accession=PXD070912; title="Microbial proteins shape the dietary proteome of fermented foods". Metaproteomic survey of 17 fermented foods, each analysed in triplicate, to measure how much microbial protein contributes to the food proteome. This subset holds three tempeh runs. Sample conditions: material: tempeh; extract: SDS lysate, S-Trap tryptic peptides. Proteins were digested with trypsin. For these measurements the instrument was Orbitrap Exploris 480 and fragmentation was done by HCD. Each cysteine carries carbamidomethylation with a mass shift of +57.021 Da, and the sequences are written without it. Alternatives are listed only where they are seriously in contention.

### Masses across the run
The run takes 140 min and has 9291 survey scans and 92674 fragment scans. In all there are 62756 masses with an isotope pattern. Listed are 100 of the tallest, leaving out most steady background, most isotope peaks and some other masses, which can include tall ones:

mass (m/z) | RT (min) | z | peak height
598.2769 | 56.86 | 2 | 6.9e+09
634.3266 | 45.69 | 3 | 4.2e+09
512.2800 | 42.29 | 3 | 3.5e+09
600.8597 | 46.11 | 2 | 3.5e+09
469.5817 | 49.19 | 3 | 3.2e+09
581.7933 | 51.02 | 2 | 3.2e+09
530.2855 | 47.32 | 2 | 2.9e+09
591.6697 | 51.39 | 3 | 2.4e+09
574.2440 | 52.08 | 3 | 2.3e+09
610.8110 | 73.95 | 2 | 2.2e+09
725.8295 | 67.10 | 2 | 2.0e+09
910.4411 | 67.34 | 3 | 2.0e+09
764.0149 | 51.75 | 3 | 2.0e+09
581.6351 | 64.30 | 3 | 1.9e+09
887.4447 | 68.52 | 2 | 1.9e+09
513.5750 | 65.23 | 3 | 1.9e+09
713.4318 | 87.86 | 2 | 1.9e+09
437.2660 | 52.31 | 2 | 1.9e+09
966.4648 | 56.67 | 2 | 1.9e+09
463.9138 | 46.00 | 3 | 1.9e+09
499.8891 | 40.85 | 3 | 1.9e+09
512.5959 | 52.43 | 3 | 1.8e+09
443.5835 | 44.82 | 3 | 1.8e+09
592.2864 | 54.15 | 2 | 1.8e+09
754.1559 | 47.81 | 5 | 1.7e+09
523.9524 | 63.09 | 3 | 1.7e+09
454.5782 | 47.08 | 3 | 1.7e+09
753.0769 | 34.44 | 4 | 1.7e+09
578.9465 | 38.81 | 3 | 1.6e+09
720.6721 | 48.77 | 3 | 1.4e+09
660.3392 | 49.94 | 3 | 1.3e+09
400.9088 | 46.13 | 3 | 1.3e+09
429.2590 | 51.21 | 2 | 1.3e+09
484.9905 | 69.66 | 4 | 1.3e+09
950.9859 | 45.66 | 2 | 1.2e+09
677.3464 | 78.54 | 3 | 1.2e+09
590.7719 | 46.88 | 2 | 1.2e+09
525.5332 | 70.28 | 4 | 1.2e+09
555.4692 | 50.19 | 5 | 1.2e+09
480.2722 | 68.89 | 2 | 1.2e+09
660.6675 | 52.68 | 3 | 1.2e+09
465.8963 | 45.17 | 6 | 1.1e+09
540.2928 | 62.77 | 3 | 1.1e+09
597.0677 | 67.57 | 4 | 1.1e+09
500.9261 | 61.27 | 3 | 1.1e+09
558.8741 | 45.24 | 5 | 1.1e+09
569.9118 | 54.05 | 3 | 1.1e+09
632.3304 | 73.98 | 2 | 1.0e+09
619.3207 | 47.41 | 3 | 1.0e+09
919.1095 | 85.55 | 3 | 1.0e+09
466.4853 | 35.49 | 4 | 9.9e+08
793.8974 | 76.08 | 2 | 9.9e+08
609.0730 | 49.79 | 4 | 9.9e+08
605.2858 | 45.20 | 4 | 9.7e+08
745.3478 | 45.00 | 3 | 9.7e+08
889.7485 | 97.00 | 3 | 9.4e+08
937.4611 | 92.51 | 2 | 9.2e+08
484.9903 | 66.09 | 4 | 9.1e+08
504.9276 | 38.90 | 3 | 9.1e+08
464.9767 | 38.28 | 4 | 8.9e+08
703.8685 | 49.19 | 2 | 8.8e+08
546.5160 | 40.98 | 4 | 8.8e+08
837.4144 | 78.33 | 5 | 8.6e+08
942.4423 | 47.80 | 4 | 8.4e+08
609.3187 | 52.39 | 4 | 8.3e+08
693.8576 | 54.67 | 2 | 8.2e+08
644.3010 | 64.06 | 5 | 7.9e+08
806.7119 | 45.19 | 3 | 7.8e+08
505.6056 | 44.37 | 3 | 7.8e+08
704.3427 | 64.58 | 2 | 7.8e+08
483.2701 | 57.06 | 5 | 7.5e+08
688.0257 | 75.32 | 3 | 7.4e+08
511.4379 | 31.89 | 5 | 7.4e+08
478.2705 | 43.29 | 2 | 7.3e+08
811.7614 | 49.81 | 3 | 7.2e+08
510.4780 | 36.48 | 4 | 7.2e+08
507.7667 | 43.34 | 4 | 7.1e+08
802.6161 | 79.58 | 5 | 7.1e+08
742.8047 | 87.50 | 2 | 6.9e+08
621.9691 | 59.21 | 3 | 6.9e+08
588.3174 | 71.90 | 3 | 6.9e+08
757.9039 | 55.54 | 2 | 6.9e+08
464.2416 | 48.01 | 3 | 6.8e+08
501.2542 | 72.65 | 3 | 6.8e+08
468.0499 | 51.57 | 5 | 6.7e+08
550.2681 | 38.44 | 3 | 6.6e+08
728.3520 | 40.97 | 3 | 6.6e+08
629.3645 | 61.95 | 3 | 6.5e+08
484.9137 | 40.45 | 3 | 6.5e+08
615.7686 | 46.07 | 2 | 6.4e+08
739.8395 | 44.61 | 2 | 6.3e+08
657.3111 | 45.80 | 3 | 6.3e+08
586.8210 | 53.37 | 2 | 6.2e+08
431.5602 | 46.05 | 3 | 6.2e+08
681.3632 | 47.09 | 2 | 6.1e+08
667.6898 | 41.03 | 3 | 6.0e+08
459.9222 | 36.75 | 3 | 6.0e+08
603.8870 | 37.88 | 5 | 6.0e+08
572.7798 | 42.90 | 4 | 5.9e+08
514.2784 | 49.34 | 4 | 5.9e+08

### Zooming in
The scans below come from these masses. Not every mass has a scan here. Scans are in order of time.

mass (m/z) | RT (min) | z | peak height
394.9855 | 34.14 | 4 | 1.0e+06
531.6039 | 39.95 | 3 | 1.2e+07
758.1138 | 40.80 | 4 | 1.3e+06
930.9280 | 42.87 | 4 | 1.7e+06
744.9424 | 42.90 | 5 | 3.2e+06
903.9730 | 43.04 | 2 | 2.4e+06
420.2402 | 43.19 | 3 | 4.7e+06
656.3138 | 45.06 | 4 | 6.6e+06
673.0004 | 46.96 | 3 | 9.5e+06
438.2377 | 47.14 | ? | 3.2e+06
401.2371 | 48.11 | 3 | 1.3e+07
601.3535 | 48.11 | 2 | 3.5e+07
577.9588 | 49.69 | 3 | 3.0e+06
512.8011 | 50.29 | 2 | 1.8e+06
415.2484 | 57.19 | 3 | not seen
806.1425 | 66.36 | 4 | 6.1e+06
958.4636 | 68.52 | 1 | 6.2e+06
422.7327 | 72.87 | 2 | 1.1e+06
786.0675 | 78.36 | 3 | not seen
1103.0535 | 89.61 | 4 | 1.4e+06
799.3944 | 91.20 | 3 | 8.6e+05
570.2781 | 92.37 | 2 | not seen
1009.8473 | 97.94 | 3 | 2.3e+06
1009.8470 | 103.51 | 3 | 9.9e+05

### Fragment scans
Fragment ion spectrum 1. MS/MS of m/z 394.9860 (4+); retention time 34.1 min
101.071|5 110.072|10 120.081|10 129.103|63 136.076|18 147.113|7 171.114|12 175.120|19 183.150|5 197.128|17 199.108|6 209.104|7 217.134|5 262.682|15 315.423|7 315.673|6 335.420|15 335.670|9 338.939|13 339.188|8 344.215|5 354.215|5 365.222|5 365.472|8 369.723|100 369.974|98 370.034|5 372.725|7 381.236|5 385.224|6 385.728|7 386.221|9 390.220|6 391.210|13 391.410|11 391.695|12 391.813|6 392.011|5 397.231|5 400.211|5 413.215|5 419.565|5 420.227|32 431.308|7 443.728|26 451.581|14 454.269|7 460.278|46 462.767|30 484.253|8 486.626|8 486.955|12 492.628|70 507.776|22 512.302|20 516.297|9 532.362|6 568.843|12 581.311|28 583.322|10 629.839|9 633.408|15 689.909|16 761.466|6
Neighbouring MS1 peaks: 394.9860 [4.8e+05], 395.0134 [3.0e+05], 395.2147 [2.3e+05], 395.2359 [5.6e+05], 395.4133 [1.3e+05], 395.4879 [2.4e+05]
Best candidate: TPGGKLVYQTTKKR (secure)
Identified fragments:
| m/z | ion |
|---|---|
| 101.071 | Imm-Q |
| 136.076 | Imm-Y |
| 171.114 | a2 |
| 175.120 | y1 |
| 199.108 | b2 |
| 369.723 | y13++++ |
| 369.974 | y13++++ M+1 |
| 372.725 | y6-NH3++ |
| 381.236 | y6++ |
| 431.308 | y3 |
| 460.278 | y12+++ |
| 462.767 | y7++ |
| 492.628 | y13+++ |
| 512.302 | y8++ |
| 532.362 | y4 |
| 568.843 | y9++ |
| 633.408 | y5 |
| 689.909 | y12++ |
| 761.466 | y6 |

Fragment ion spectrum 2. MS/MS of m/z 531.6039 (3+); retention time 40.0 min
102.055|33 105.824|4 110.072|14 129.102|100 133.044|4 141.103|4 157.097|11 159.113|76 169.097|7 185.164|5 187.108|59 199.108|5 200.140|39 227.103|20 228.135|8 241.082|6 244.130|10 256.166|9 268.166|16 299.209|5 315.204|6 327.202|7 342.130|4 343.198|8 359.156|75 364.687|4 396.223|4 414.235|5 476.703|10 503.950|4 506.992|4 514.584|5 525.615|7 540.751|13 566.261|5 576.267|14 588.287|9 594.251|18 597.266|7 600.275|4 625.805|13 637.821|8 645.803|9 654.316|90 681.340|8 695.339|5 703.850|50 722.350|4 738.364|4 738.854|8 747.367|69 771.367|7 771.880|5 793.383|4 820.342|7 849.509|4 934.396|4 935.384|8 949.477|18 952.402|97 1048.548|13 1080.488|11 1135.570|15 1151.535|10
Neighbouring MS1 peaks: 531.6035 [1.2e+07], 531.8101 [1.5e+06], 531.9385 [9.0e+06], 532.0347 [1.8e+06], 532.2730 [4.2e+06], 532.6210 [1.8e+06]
Best candidate: VSVGVAKPEETHPEN (secure)
Identified fragments:
| m/z | ion |
|---|---|
| 102.055 | Imm-E |
| 110.072 | Imm-H |
| 129.102 | internal VG-CO |
| 157.097 | internal VG |
| 159.113 | a2 |
| 169.097 | b2-H2O |
| 187.108 | b2 |
| 199.108 | internal PE-CO |
| 200.140 | internal AK |
| 227.103 | internal PE |
| 228.135 | internal GVA |
| 244.130 | internal SVG |
| 256.166 | internal VGV |
| 268.166 | b3-H2O |
| 299.209 | internal VAK |
| 315.204 | a4 |
| 327.202 | internal VGVA |
| 342.130 | y3-NH3 |
| 343.198 | b4 |
| 359.156 | y3 |
| 476.703 | y8++ |
| 540.751 | y9++ |
| 576.267 | y10++ |
| 594.251 | internal PEETH |
| 597.266 | y5 |
| 625.805 | y11++ |
| 645.803 | y12-NH3++ |
| 654.316 | y12++ |
| 695.339 | y13-NH3++ |
| 703.850 | y13++ |
| 738.364 | y14-H2O++ |
| 738.854 | y14-NH3++ |
| 747.367 | y14++ |
| 934.396 | y8-H2O |
| 935.384 | y8-NH3 |
| 952.402 | y8 |
| 1080.488 | y9 |
| 1151.535 | y10 |

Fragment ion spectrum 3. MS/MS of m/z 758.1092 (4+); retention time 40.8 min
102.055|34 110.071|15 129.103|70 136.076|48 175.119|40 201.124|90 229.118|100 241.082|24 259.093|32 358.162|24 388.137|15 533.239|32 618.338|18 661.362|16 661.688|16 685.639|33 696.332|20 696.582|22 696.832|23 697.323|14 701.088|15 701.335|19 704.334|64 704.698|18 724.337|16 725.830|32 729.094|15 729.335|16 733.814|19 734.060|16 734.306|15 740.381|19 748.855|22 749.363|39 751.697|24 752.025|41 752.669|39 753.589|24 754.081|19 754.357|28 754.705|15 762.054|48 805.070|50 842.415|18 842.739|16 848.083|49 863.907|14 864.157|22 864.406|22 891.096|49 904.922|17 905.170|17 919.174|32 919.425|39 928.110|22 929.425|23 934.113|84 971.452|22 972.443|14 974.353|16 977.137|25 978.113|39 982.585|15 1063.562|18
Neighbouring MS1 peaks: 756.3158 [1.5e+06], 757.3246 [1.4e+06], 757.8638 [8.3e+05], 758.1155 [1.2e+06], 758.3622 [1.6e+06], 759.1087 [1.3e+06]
Best candidate: none found

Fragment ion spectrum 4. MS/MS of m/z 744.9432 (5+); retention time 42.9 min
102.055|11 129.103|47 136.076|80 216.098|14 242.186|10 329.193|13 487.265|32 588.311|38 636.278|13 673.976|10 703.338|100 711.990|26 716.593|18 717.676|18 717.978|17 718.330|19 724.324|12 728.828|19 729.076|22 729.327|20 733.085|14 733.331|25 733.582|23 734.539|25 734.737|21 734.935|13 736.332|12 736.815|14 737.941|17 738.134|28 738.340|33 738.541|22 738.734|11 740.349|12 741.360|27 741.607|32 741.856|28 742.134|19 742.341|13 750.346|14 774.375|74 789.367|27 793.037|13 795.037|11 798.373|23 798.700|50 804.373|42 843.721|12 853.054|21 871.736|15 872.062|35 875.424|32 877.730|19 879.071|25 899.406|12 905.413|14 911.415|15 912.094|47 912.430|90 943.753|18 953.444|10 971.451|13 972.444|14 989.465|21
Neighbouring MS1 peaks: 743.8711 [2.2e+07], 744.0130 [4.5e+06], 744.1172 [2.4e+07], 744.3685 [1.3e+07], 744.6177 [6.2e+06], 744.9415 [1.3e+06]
Best candidate: QQHGTTGGYAGDTGRQHGNIGGPYYGTNTADTGTGPR (probable)
Identified fragments:
| m/z | ion |
|---|---|
| 136.076 | Imm-Y |
| 216.098 | internal TGG |
| 329.193 | y3 |
| 487.265 | y5 |
| 588.311 | y6 |
| 636.278 | b6-NH3 |
| 703.338 | y7 |
| 728.828 | y14-NH3++ |
| 729.327 | y14-NH3++ M+1 |
| 774.375 | y8 |
| 804.373 | b24+++ |
| 875.424 | y9 |
| 877.730 | b26+++ |
| 905.413 | b18++ |
| 911.415 | b27+++ |
| 971.451 | y10-H2O |
| 972.444 | y10-NH3 |
| 989.465 | y10 |

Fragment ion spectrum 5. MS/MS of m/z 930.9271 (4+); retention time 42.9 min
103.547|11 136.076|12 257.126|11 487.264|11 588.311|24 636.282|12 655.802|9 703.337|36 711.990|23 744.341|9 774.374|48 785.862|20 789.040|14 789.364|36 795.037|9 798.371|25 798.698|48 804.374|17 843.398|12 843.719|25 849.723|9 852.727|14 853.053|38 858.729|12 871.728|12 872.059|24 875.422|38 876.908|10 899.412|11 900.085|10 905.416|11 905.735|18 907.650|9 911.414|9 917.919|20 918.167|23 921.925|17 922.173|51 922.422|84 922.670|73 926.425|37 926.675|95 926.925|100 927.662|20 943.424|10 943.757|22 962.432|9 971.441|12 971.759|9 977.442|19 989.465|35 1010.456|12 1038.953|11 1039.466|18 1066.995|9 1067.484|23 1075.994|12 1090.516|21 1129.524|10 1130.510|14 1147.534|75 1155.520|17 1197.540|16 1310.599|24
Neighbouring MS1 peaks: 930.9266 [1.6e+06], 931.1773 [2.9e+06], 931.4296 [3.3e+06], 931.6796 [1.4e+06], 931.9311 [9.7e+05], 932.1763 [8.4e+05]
The same neutral mass as scan 4, at another charge and at about the same time. Recurring here: scan 4's b24+++, b27+++, y5, y6, y7, y8, y9 and y10.
Best candidate: QQHGTTGGYAGDTGRQHGNIGGPYYGTNTADTGTGPR (probable)
Identified fragments:
| m/z | ion |
|---|---|
| 136.076 | Imm-Y |
| 257.126 | b2 |
| 487.264 | y5 |
| 588.311 | y6 |
| 636.282 | b6-NH3 |
| 655.802 | y13++ |
| 703.337 | y7 |
| 744.341 | b15++ |
| 774.374 | y8 |
| 785.862 | y15++ |
| 804.374 | b24+++ |
| 858.729 | b25+++ |
| 875.422 | y9 |
| 876.908 | b17++ |
| 905.416 | b18++ |
| 911.414 | b27+++ |
| 926.425 | precursor-H2O++++ |
| 926.675 | precursor-NH3++++ |
| 926.925 | precursor-NH3++++ M+1 |
| 962.432 | b19++ |
| 989.465 | y10 |
| 1010.456 | b20-NH3++ |
| 1066.995 | b22-H2O++ |
| 1067.484 | b22-NH3++ |
| 1075.994 | b22++ |
| 1090.516 | y11 |
| 1129.524 | y12-H2O |
| 1130.510 | y12-NH3 |
| 1147.534 | y12 |
| 1155.520 | y35+++ |
| 1197.540 | b24-NH3++ |
| 1310.599 | y13 |

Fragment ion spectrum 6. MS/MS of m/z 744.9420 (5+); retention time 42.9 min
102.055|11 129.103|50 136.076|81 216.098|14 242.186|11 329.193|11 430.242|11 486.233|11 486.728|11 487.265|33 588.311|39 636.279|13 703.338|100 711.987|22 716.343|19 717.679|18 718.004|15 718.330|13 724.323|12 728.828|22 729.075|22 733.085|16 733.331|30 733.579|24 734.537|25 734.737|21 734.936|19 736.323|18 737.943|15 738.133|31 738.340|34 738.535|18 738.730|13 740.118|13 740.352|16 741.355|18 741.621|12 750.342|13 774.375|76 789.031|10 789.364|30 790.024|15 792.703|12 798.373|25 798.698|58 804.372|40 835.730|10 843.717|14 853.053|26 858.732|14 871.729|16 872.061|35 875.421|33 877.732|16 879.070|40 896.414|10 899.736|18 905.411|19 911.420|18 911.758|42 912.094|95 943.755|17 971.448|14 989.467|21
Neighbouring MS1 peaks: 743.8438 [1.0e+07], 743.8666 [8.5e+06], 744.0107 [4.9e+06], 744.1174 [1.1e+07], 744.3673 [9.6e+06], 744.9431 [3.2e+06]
The same neutral mass as scan 5, in a different charge state and at about the same time. Recurring here: that scan's b25+++, b27+++, y5, y6, y7, y8, y9 and y10.
Best candidate: QQHGTTGGYAGDTGRQHGNIGGPYYGTNTADTGTGPR (probable)
Identified fragments:
| m/z | ion |
|---|---|
| 136.076 | Imm-Y |
| 216.098 | internal TGG |
| 329.193 | y3 |
| 430.242 | y4 |
| 486.233 | y10-H2O++ |
| 486.728 | y10-NH3++ |
| 487.265 | y5 |
| 588.311 | y6 |
| 636.279 | b6-NH3 |
| 703.338 | y7 |
| 728.828 | y14-NH3++ |
| 774.375 | y8 |
| 804.372 | b24+++ |
| 858.732 | b25+++ |
| 875.421 | y9 |
| 877.732 | b26+++ |
| 905.411 | b18++ |
| 911.420 | b27+++ |
| 911.758 | b27+++ M+1 |
| 912.094 | b27+++ M+2 |
| 971.448 | y10-H2O |
| 989.467 | y10 |

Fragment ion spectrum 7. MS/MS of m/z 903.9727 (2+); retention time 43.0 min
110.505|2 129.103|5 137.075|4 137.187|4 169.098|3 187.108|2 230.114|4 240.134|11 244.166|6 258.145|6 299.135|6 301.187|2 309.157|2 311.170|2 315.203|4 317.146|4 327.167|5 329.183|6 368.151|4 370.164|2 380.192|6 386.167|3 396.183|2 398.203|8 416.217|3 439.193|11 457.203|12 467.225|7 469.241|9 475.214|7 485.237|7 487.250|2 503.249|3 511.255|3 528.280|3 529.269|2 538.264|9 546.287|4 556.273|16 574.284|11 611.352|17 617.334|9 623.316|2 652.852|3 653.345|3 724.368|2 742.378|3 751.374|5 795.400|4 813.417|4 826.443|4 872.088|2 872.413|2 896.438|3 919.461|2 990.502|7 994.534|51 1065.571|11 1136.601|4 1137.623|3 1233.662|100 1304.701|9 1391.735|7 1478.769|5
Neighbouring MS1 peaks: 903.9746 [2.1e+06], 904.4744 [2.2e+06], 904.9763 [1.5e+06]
Best candidate: VSAASSAPAAPASQPAQAPK (secure)
Identified fragments:
| m/z | ion |
|---|---|
| 129.103 | y1-H2O |
| 169.098 | b2-H2O |
| 187.108 | b2 |
| 230.114 | internal SAA |
| 240.134 | b3-H2O |
| 244.166 | y2 |
| 258.145 | b3 |
| 301.187 | a4 |
| 311.170 | b4-H2O |
| 315.203 | y3 |
| 317.146 | internal SAAS |
| 327.167 | internal SAPA |
| 329.183 | b4 |
| 398.203 | b5-H2O |
| 416.217 | b5 |
| 485.237 | b6-H2O |
| 503.249 | b6 |
| 546.287 | a7 |
| 556.273 | b7-H2O |
| 574.284 | b7 |
| 611.352 | y6 |
| 617.334 | y13++ |
| 652.852 | y14++ |
| 724.368 | b9-H2O |
| 742.378 | b9 |
| 795.400 | b10-H2O |
| 813.417 | b10 |
| 826.443 | y8 |
| 994.534 | y10 |
| 1065.571 | y11 |
| 1136.601 | y12 |
| 1233.662 | y13 |
| 1304.701 | y14 |
| 1391.735 | y15 |
| 1478.769 | y16 |

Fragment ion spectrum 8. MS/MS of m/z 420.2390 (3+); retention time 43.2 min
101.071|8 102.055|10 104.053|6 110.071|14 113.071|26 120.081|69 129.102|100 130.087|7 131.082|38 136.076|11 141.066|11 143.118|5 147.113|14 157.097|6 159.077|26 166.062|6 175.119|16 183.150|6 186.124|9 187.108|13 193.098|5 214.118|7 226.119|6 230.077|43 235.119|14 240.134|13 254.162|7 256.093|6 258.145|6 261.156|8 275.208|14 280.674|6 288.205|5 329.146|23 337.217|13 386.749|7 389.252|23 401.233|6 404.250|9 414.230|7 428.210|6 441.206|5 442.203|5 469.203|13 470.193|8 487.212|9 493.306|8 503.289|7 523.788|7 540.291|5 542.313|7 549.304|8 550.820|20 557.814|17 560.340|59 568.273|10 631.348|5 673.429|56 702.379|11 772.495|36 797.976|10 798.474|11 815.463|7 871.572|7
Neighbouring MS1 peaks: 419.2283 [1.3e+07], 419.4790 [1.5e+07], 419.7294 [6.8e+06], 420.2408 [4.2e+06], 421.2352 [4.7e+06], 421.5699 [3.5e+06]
Best candidate: GTDNVVLGVEKK (secure)
Identified fragments:
| m/z | ion |
|---|---|
| 102.055 | Imm-E |
| 129.102 | y1-H2O |
| 130.087 | y1-NH3 |
| 131.082 | a2 |
| 141.066 | b2-H2O |
| 147.113 | y1 |
| 157.097 | internal GV |
| 159.077 | b2 |
| 186.124 | internal NV-CO |
| 214.118 | internal NV |
| 230.077 | internal DN |
| 240.134 | internal EK-H2O |
| 256.093 | b3-H2O |
| 258.145 | internal EK |
| 275.208 | y2 |
| 280.674 | y5++ |
| 329.146 | internal DNV |
| 337.217 | y6++ |
| 386.749 | y7++ |
| 401.233 | y11+++ |
| 404.250 | y3 |
| 414.230 | precursor-H2O+++ |
| 469.203 | b5-H2O |
| 470.193 | b5-NH3 |
| 487.212 | b5 |
| 493.306 | y9++ |
| 550.820 | y10++ |
| 560.340 | y5 |
| 568.273 | b6-H2O |
| 673.429 | y6 |
| 772.495 | y7 |

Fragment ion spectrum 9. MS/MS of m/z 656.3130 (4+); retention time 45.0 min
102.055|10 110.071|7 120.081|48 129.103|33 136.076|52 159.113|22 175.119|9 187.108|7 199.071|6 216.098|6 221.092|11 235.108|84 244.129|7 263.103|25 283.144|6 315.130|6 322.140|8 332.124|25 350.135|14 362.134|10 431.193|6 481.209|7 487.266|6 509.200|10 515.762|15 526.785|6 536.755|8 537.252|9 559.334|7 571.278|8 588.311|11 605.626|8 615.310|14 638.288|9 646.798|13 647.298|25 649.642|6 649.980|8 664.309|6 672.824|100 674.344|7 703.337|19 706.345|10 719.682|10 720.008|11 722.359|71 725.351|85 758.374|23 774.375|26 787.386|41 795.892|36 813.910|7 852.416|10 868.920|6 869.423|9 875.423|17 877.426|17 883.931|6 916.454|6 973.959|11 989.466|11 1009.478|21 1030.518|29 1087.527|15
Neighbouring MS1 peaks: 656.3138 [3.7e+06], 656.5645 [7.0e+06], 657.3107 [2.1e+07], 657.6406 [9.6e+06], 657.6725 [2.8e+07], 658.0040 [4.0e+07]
Best candidate: DFSVGVADQHQQEEHQLDQQKR (secure)
Identified fragments:
| m/z | ion |
|---|---|
| 102.055 | Imm-E |
| 110.071 | Imm-H |
| 120.081 | Imm-F |
| 175.119 | y1 |
| 235.108 | a2 |
| 244.129 | internal SVG |
| 263.103 | b2 |
| 315.130 | internal ADQ |
| 322.140 | a3 |
| 332.124 | b3-H2O |
| 350.135 | b3 |
| 431.193 | b4-H2O |
| 526.785 | y8++ |
| 559.334 | y4 |
| 649.642 | y15+++ |
| 649.980 | y15+++ M+1 |
| 706.345 | y17+++ |
| 725.351 | y18+++ |
| 758.374 | y19+++ |
| 787.386 | y20+++ |
| 852.416 | y13++ |
| 916.454 | y14++ |
| 973.959 | y15++ |
| 1009.478 | y16++ |
| 1087.527 | y18++ |

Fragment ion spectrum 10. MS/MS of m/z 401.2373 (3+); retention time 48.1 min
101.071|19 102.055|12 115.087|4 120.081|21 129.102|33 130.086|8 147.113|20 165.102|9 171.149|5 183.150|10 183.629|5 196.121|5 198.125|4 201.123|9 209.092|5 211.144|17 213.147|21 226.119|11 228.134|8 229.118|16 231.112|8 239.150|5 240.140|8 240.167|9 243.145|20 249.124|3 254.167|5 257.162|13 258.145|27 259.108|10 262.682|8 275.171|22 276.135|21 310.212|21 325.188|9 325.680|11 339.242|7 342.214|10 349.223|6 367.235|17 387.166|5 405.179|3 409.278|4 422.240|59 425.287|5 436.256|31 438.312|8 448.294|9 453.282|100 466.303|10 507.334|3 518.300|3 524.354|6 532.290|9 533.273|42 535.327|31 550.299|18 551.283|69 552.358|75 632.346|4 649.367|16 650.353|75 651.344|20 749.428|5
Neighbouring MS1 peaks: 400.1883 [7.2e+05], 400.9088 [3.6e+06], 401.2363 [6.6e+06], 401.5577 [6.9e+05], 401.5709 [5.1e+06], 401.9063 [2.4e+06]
Best candidate: NKPLVVEFQK (secure)
Identified fragments:
| m/z | ion |
|---|---|
| 101.071 | Imm-Q |
| 102.055 | Imm-E |
| 120.081 | Imm-F |
| 129.102 | y1-H2O |
| 130.086 | y1-NH3 |
| 147.113 | y1 |
| 183.150 | internal PL-CO |
| 201.123 | internal VE-CO |
| 211.144 | internal PL |
| 226.119 | b2-NH3 |
| 229.118 | internal VE |
| 243.145 | b2 |
| 257.162 | y2-H2O |
| 258.145 | y2-NH3 |
| 275.171 | y2 |
| 276.135 | internal FQ |
| 310.212 | internal PLV |
| 325.680 | y5++ |
| 339.242 | internal KPL |
| 387.166 | internal EFQ-H2O |
| 405.179 | internal EFQ |
| 409.278 | internal PLVV |
| 422.240 | y3 |
| 425.287 | a4 |
| 436.256 | b4-NH3 |
| 438.312 | internal KPLV |
| 453.282 | b4 |
| 533.273 | y4-H2O |
| 535.327 | b5-NH3 |
| 551.283 | y4 |
| 632.346 | y5-H2O |
| 650.353 | y5 |

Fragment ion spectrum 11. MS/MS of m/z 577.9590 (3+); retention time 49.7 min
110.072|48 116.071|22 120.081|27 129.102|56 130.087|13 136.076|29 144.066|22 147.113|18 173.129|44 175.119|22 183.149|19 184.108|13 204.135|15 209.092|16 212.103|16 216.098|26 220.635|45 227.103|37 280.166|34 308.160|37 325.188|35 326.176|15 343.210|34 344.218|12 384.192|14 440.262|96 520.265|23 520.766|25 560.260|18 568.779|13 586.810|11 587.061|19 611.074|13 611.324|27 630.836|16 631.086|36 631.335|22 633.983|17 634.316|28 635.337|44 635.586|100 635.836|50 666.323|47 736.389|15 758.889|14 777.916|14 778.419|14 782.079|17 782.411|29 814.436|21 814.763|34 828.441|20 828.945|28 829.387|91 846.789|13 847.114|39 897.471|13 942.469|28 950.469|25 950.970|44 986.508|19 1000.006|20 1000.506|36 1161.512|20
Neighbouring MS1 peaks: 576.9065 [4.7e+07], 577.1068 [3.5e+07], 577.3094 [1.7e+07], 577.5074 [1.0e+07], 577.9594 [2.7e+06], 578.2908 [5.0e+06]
Best candidate: TNVKKPDTDFEFYK (uncertain)
Identified fragments:
| m/z | ion |
|---|---|
| 120.081 | Imm-F |
| 129.102 | y1-H2O |
| 130.087 | y1-NH3 |
| 136.076 | Imm-Y |
| 147.113 | y1 |
| 216.098 | b2 |
| 758.889 | y12++ |
| 1161.512 | y9 |
Probable co-eluting peptide: NPIYSNNFGK, 2+, precursor 577.29. Ions: y2 204.135, b2 212.103, b3 325.188, y6 666.323, y7 829.387, y8 942.469

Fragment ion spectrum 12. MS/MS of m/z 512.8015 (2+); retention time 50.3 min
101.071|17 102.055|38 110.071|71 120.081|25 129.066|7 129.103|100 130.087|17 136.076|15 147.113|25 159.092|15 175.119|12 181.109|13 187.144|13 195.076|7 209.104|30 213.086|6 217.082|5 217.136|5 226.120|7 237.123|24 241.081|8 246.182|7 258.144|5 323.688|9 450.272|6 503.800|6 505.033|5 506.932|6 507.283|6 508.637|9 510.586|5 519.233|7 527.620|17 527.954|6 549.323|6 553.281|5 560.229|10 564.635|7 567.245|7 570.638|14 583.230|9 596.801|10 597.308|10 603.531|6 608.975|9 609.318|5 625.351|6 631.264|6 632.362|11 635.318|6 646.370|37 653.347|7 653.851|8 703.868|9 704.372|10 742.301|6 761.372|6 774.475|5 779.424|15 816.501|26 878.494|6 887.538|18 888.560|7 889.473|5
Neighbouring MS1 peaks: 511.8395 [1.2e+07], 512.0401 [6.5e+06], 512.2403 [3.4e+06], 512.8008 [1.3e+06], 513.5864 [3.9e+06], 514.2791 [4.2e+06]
Best candidate: HAGPVIGFVK (secure)
Identified fragments:
| m/z | ion |
|---|---|
| 110.071 | Imm-H |
| 120.081 | Imm-F |
| 129.103 | y1-H2O |
| 130.087 | y1-NH3 |
| 147.113 | y1 |
| 181.109 | a2 |
| 209.104 | b2 |
| 226.120 | internal AGP |
| 246.182 | y2 |
| 450.272 | y4 |
| 503.800 | precursor-H2O++ |
| 779.424 | b8 |
| 816.501 | y8 |
| 878.494 | b9 |
| 887.538 | y9 |

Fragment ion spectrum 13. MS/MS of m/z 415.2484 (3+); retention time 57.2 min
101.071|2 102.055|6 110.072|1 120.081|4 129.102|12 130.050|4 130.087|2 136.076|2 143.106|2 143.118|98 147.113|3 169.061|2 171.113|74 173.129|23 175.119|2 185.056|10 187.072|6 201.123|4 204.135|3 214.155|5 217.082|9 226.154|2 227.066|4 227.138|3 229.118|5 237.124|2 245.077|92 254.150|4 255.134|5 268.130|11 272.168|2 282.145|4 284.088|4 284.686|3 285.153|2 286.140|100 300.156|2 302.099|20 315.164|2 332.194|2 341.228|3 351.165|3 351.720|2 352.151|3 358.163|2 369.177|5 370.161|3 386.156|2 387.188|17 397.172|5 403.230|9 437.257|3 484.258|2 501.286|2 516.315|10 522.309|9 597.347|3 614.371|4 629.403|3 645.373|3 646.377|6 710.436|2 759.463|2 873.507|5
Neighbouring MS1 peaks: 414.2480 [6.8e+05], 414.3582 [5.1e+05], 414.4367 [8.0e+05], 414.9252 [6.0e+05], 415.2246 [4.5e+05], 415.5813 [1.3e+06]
Best candidate: SLGLNIEKIEK (probable)
Identified fragments:
| m/z | ion |
|---|---|
| 102.055 | Imm-E |
| 129.102 | y1-H2O |
| 130.087 | y1-NH3 |
| 147.113 | y1 |
| 173.129 | a2 |
| 201.123 | b2 |
| 437.257 | y7++ |
| 522.309 | y9++ |
| 646.377 | y5 |
| 759.463 | y6 |
| 873.507 | y7 |

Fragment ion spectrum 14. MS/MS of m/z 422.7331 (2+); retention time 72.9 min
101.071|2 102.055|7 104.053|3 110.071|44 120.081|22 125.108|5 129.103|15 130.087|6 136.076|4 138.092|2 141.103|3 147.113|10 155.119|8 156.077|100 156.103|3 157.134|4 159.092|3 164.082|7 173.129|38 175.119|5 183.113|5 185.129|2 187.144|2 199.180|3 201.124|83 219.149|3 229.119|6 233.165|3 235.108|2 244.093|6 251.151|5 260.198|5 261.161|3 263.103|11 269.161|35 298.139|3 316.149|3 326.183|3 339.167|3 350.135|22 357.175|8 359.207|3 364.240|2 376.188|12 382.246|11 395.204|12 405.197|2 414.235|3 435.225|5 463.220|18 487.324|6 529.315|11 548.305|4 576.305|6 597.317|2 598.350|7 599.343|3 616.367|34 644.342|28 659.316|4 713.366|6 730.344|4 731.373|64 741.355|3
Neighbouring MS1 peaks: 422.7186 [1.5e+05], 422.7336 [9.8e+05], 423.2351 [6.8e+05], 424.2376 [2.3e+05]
Best candidate: LSDFLLH (secure)
Identified fragments:
| m/z | ion |
|---|---|
| 110.071 | Imm-H |
| 120.081 | Imm-F |
| 156.077 | y1 |
| 173.129 | a2 |
| 183.113 | b2-H2O |
| 201.124 | b2 |
| 233.165 | internal FL-CO |
| 235.108 | internal DF-CO |
| 251.151 | y2-H2O |
| 261.161 | internal FL |
| 263.103 | internal DF |
| 269.161 | y2 |
| 298.139 | b3-H2O |
| 316.149 | b3 |
| 350.135 | internal SDF |
| 376.188 | internal DFL |
| 382.246 | y3 |
| 435.225 | a4 |
| 463.220 | b4 |
| 529.315 | y4 |
| 548.305 | a5 |
| 576.305 | b5 |
| 644.342 | y5 |
| 713.366 | y6-H2O |
| 731.373 | y6 |

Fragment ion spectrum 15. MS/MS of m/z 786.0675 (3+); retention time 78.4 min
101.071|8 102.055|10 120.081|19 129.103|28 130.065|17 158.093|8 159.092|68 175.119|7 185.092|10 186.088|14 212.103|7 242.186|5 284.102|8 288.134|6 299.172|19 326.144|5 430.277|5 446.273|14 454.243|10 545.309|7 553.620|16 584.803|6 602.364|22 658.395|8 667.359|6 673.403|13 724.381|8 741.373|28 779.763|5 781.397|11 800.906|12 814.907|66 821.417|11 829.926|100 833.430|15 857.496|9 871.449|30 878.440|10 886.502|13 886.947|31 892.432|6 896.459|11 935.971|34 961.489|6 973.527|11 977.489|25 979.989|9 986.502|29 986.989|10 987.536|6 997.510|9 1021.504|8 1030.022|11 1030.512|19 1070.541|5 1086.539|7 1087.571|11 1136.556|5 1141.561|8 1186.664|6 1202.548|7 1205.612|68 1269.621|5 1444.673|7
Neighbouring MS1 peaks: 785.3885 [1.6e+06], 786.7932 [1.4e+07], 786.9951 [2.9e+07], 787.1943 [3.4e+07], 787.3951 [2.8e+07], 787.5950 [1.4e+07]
Best candidate: [+42.0106]-AALGGNRDVTGSQNSVEIDALAR (secure)
Identified fragments:
| m/z | ion |
|---|---|
| 101.071 | Imm-Q |
| 102.055 | Imm-E |
| 158.093 | y1-NH3 |
| 175.119 | y1 |
| 185.092 | b2 |
| 430.277 | y4 |
| 545.309 | y5 |
| 658.395 | y6 |
| 878.440 | b9-H2O |
| 886.502 | y8 |
| 896.459 | b9 |
| 973.527 | y9 |
| 997.510 | b10 |
| 1021.504 | y20-NH3++ |
| 1030.022 | y20++ |
| 1070.541 | y10-NH3 |
| 1087.571 | y10 |
| 1141.561 | b12 |
| 1269.621 | b13 |

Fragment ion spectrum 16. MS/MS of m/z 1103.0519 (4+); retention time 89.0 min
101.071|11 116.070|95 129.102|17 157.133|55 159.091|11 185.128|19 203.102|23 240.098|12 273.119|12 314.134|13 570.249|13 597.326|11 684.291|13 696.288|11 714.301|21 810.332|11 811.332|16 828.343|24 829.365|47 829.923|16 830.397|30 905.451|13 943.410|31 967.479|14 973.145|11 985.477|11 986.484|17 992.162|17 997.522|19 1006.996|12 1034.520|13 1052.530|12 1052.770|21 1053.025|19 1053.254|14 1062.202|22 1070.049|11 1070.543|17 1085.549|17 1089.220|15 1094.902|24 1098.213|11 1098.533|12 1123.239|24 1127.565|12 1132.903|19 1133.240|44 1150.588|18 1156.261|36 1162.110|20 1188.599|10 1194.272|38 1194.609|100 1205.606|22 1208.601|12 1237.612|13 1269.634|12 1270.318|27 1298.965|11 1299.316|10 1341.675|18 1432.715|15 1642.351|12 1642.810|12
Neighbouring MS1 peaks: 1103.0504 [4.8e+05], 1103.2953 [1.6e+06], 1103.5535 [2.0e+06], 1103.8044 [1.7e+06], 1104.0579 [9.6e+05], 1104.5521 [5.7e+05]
Best candidate: no reliable match

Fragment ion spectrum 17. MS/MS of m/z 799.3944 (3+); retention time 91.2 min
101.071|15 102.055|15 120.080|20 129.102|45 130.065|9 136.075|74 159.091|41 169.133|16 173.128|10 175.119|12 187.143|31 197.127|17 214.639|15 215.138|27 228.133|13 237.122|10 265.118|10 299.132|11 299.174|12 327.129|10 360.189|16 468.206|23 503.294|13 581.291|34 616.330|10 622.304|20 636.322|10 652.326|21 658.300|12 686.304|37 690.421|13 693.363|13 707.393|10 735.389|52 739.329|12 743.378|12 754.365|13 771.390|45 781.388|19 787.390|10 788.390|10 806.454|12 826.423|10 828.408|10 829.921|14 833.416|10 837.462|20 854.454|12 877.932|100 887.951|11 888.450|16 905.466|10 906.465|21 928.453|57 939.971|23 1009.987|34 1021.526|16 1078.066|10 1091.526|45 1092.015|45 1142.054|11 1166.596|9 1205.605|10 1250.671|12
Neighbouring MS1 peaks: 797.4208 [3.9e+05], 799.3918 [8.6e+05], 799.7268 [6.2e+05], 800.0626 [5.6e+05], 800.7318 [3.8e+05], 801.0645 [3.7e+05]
Best candidate: LTYYTPDYETKDTDILAAFR (probable)
Identified fragments:
| m/z | ion |
|---|---|
| 102.055 | Imm-E |
| 120.080 | Imm-F |
| 136.075 | Imm-Y |
| 175.119 | y1 |
| 187.143 | a2 |
| 197.127 | b2-H2O |
| 215.138 | b2 |
| 360.189 | b3-H2O |
| 690.421 | y6 |
| 877.932 | y15++ |
| 928.453 | y16++ |
| 1009.987 | y17++ |
| 1021.526 | y9 |
| 1091.526 | y18++ |
| 1250.671 | y11 |

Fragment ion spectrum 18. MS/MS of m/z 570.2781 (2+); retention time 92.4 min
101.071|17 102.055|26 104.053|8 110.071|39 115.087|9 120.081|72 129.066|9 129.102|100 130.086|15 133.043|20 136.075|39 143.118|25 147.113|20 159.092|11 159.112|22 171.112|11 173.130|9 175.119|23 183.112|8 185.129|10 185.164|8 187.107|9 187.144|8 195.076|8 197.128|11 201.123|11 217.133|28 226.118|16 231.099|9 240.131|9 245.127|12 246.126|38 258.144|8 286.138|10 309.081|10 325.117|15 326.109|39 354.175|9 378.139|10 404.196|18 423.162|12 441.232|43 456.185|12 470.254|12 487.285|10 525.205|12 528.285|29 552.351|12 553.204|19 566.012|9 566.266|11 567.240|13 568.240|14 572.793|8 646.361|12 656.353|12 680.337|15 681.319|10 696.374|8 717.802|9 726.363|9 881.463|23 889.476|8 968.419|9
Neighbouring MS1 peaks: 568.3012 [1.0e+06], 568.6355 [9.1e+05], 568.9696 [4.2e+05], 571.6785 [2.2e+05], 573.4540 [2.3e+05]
Best candidate: EEPQQPQQR (uncertain)
Identified fragments:
| m/z | ion |
|---|---|
| 101.071 | Imm-Q |
| 102.055 | a1 |
| 175.119 | y1 |
| 231.099 | a2 |
| 441.232 | y7++ |
| 528.285 | y4 |
| 656.353 | y5 |
| 881.463 | y7 |

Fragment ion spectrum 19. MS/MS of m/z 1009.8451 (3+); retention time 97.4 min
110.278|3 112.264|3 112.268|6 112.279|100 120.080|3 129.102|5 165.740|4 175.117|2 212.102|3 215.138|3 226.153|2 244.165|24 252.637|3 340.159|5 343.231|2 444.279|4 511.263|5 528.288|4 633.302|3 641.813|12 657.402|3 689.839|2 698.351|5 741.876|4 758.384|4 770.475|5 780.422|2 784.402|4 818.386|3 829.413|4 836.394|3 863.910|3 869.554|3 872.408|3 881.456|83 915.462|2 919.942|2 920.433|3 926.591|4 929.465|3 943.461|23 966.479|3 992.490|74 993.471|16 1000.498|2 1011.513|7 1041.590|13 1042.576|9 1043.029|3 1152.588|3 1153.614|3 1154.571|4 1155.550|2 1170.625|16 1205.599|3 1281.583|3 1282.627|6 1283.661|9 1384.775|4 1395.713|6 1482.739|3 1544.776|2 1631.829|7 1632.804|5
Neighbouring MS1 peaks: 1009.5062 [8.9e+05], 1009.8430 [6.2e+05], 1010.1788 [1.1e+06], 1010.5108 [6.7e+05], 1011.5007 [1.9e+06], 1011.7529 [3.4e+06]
Best candidate: FRLPEDANPNQISCTLEN[+0.9840]GVLNVTVPK via the M+1 peak (probable)
Identified fragments:
| m/z | ion |
|---|---|
| 120.080 | Imm-F |
| 129.102 | y1-H2O |
| 226.153 | y2-H2O |
| 244.165 | y2 |
| 340.159 | internal PNQ |
| 343.231 | y3 |
| 444.279 | y4 |
| 633.302 | b11-NH3++ |
| 641.813 | b11++ |
| 657.402 | y6 |
| 689.839 | b12-NH3++ |
| 698.351 | b12++ |
| 741.876 | b13++ |
| 758.384 | b6 |
| 770.475 | y7 |
| 829.413 | b7 |
| 863.910 | b15-NH3++ |
| 869.554 | y8 |
| 872.408 | b15++ |
| 915.462 | a8 |
| 919.942 | b16-H2O++ |
| 920.433 | b16-NH3++ |
| 943.461 | b8 |
| 993.471 | b17++ |
| 1041.590 | y10 |
| 1153.614 | y11-NH3 |
| 1154.571 | b10 |
| 1170.625 | y11 |
| 1282.627 | b11 |
| 1384.775 | y13 |
| 1395.713 | b12 |
| 1482.739 | b13 |
| 1544.776 | y14 |
| 1631.829 | y15 |

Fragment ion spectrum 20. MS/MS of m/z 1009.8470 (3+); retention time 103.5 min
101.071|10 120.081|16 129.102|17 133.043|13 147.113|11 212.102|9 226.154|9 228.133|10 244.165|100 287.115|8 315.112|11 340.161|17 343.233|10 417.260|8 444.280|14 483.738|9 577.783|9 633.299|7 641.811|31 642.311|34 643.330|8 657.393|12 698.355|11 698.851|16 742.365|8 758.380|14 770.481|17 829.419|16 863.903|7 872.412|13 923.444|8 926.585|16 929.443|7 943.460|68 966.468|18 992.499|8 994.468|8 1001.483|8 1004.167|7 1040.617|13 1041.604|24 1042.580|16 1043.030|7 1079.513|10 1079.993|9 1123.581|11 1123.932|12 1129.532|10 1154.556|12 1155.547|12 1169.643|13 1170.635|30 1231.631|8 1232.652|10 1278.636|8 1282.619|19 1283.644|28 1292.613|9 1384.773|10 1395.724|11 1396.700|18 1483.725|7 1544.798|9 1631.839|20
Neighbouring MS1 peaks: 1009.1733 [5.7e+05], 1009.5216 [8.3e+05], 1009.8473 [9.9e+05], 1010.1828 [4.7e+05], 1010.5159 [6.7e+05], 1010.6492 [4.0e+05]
Best candidate: FRLPEDANPNQISCTLEN[+0.9840]GVLNVTVPK via the M+1 peak (uncertain); alternatively FRLPEDANPN[+0.9840]QISCTLEN[+0.9840]GVLNVTVPK (outside chance); alternatively FRLPEDANPNQ[+0.9840]ISCTLEN[+0.9840]GVLNVTVPK (outside chance)
Identified fragments (best match):
| m/z | ion |
|---|---|
| 101.071 | Imm-Q |
| 120.081 | Imm-F |
| 129.102 | y1-H2O |
| 133.043 | Imm-C(cam) |
| 147.113 | y1 |
| 212.102 | internal NP |
| 226.154 | y2-H2O |
| 228.133 | internal LN |
| 244.165 | y2 |
| 340.161 | internal PNQ |
| 343.233 | y3 |
| 417.260 | b3 |
| 444.280 | y4 |
| 577.783 | b10++ |
| 633.299 | b11-NH3++ |
| 641.811 | b11++ |
| 642.311 | b11++ M+1 |
| 657.393 | y6 |
| 698.355 | b12++ |
| 698.851 | b12++ M+1 |
| 758.380 | b6 |
| 770.481 | y7 |
| 829.419 | b7 |
| 863.903 | b15-NH3++ |
| 872.412 | b15++ |
| 943.460 | b8 |
| 1041.604 | y10 |
| 1079.513 | b19++ |
| 1154.556 | b10 |
| 1170.635 | y11 |
| 1282.619 | b11 |
| 1384.773 | y13 |
| 1395.724 | b12 |
| 1544.798 | y14 |
| 1631.839 | y15 |

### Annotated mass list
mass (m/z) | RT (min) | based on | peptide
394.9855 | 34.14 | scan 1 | TPGGKLVYQTTKKR
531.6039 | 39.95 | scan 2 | VSVGVAKPEETHPEN
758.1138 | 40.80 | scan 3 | unassigned
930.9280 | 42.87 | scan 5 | QQHGTTGGYAGDTGRQHGNIGGPYYGTNTADTGTGPR
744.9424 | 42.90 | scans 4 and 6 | QQHGTTGGYAGDTGRQHGNIGGPYYGTNTADTGTGPR
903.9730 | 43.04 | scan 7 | VSAASSAPAAPASQPAQAPK
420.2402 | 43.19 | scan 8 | GTDNVVLGVEKK
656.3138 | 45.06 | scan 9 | DFSVGVADQHQQEEHQLDQQKR
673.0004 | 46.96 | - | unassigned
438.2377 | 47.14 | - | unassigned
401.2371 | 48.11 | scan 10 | NKPLVVEFQK
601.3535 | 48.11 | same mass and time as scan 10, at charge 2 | NKPLVVEFQK
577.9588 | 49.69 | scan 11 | TNVKKPDTDFEFYK (uncertain)
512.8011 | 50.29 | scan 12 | HAGPVIGFVK
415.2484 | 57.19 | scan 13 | SLGLNIEKIEK
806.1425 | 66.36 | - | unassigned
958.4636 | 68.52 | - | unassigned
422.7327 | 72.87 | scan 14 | LSDFLLH
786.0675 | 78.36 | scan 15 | [+42.0106]-AALGGNRDVTGSQNSVEIDALAR
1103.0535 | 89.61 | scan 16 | unassigned
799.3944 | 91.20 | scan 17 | LTYYTPDYETKDTDILAAFR
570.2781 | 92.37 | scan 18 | EEPQQPQQR (uncertain)
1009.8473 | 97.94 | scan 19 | FRLPEDANPNQISCTLEN[+0.9840]GVLNVTVPK via the M+1 peak
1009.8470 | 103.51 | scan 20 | FRLPEDANPNQISCTLEN[+0.9840]GVLNVTVPK via the M+1 peak (only a guess)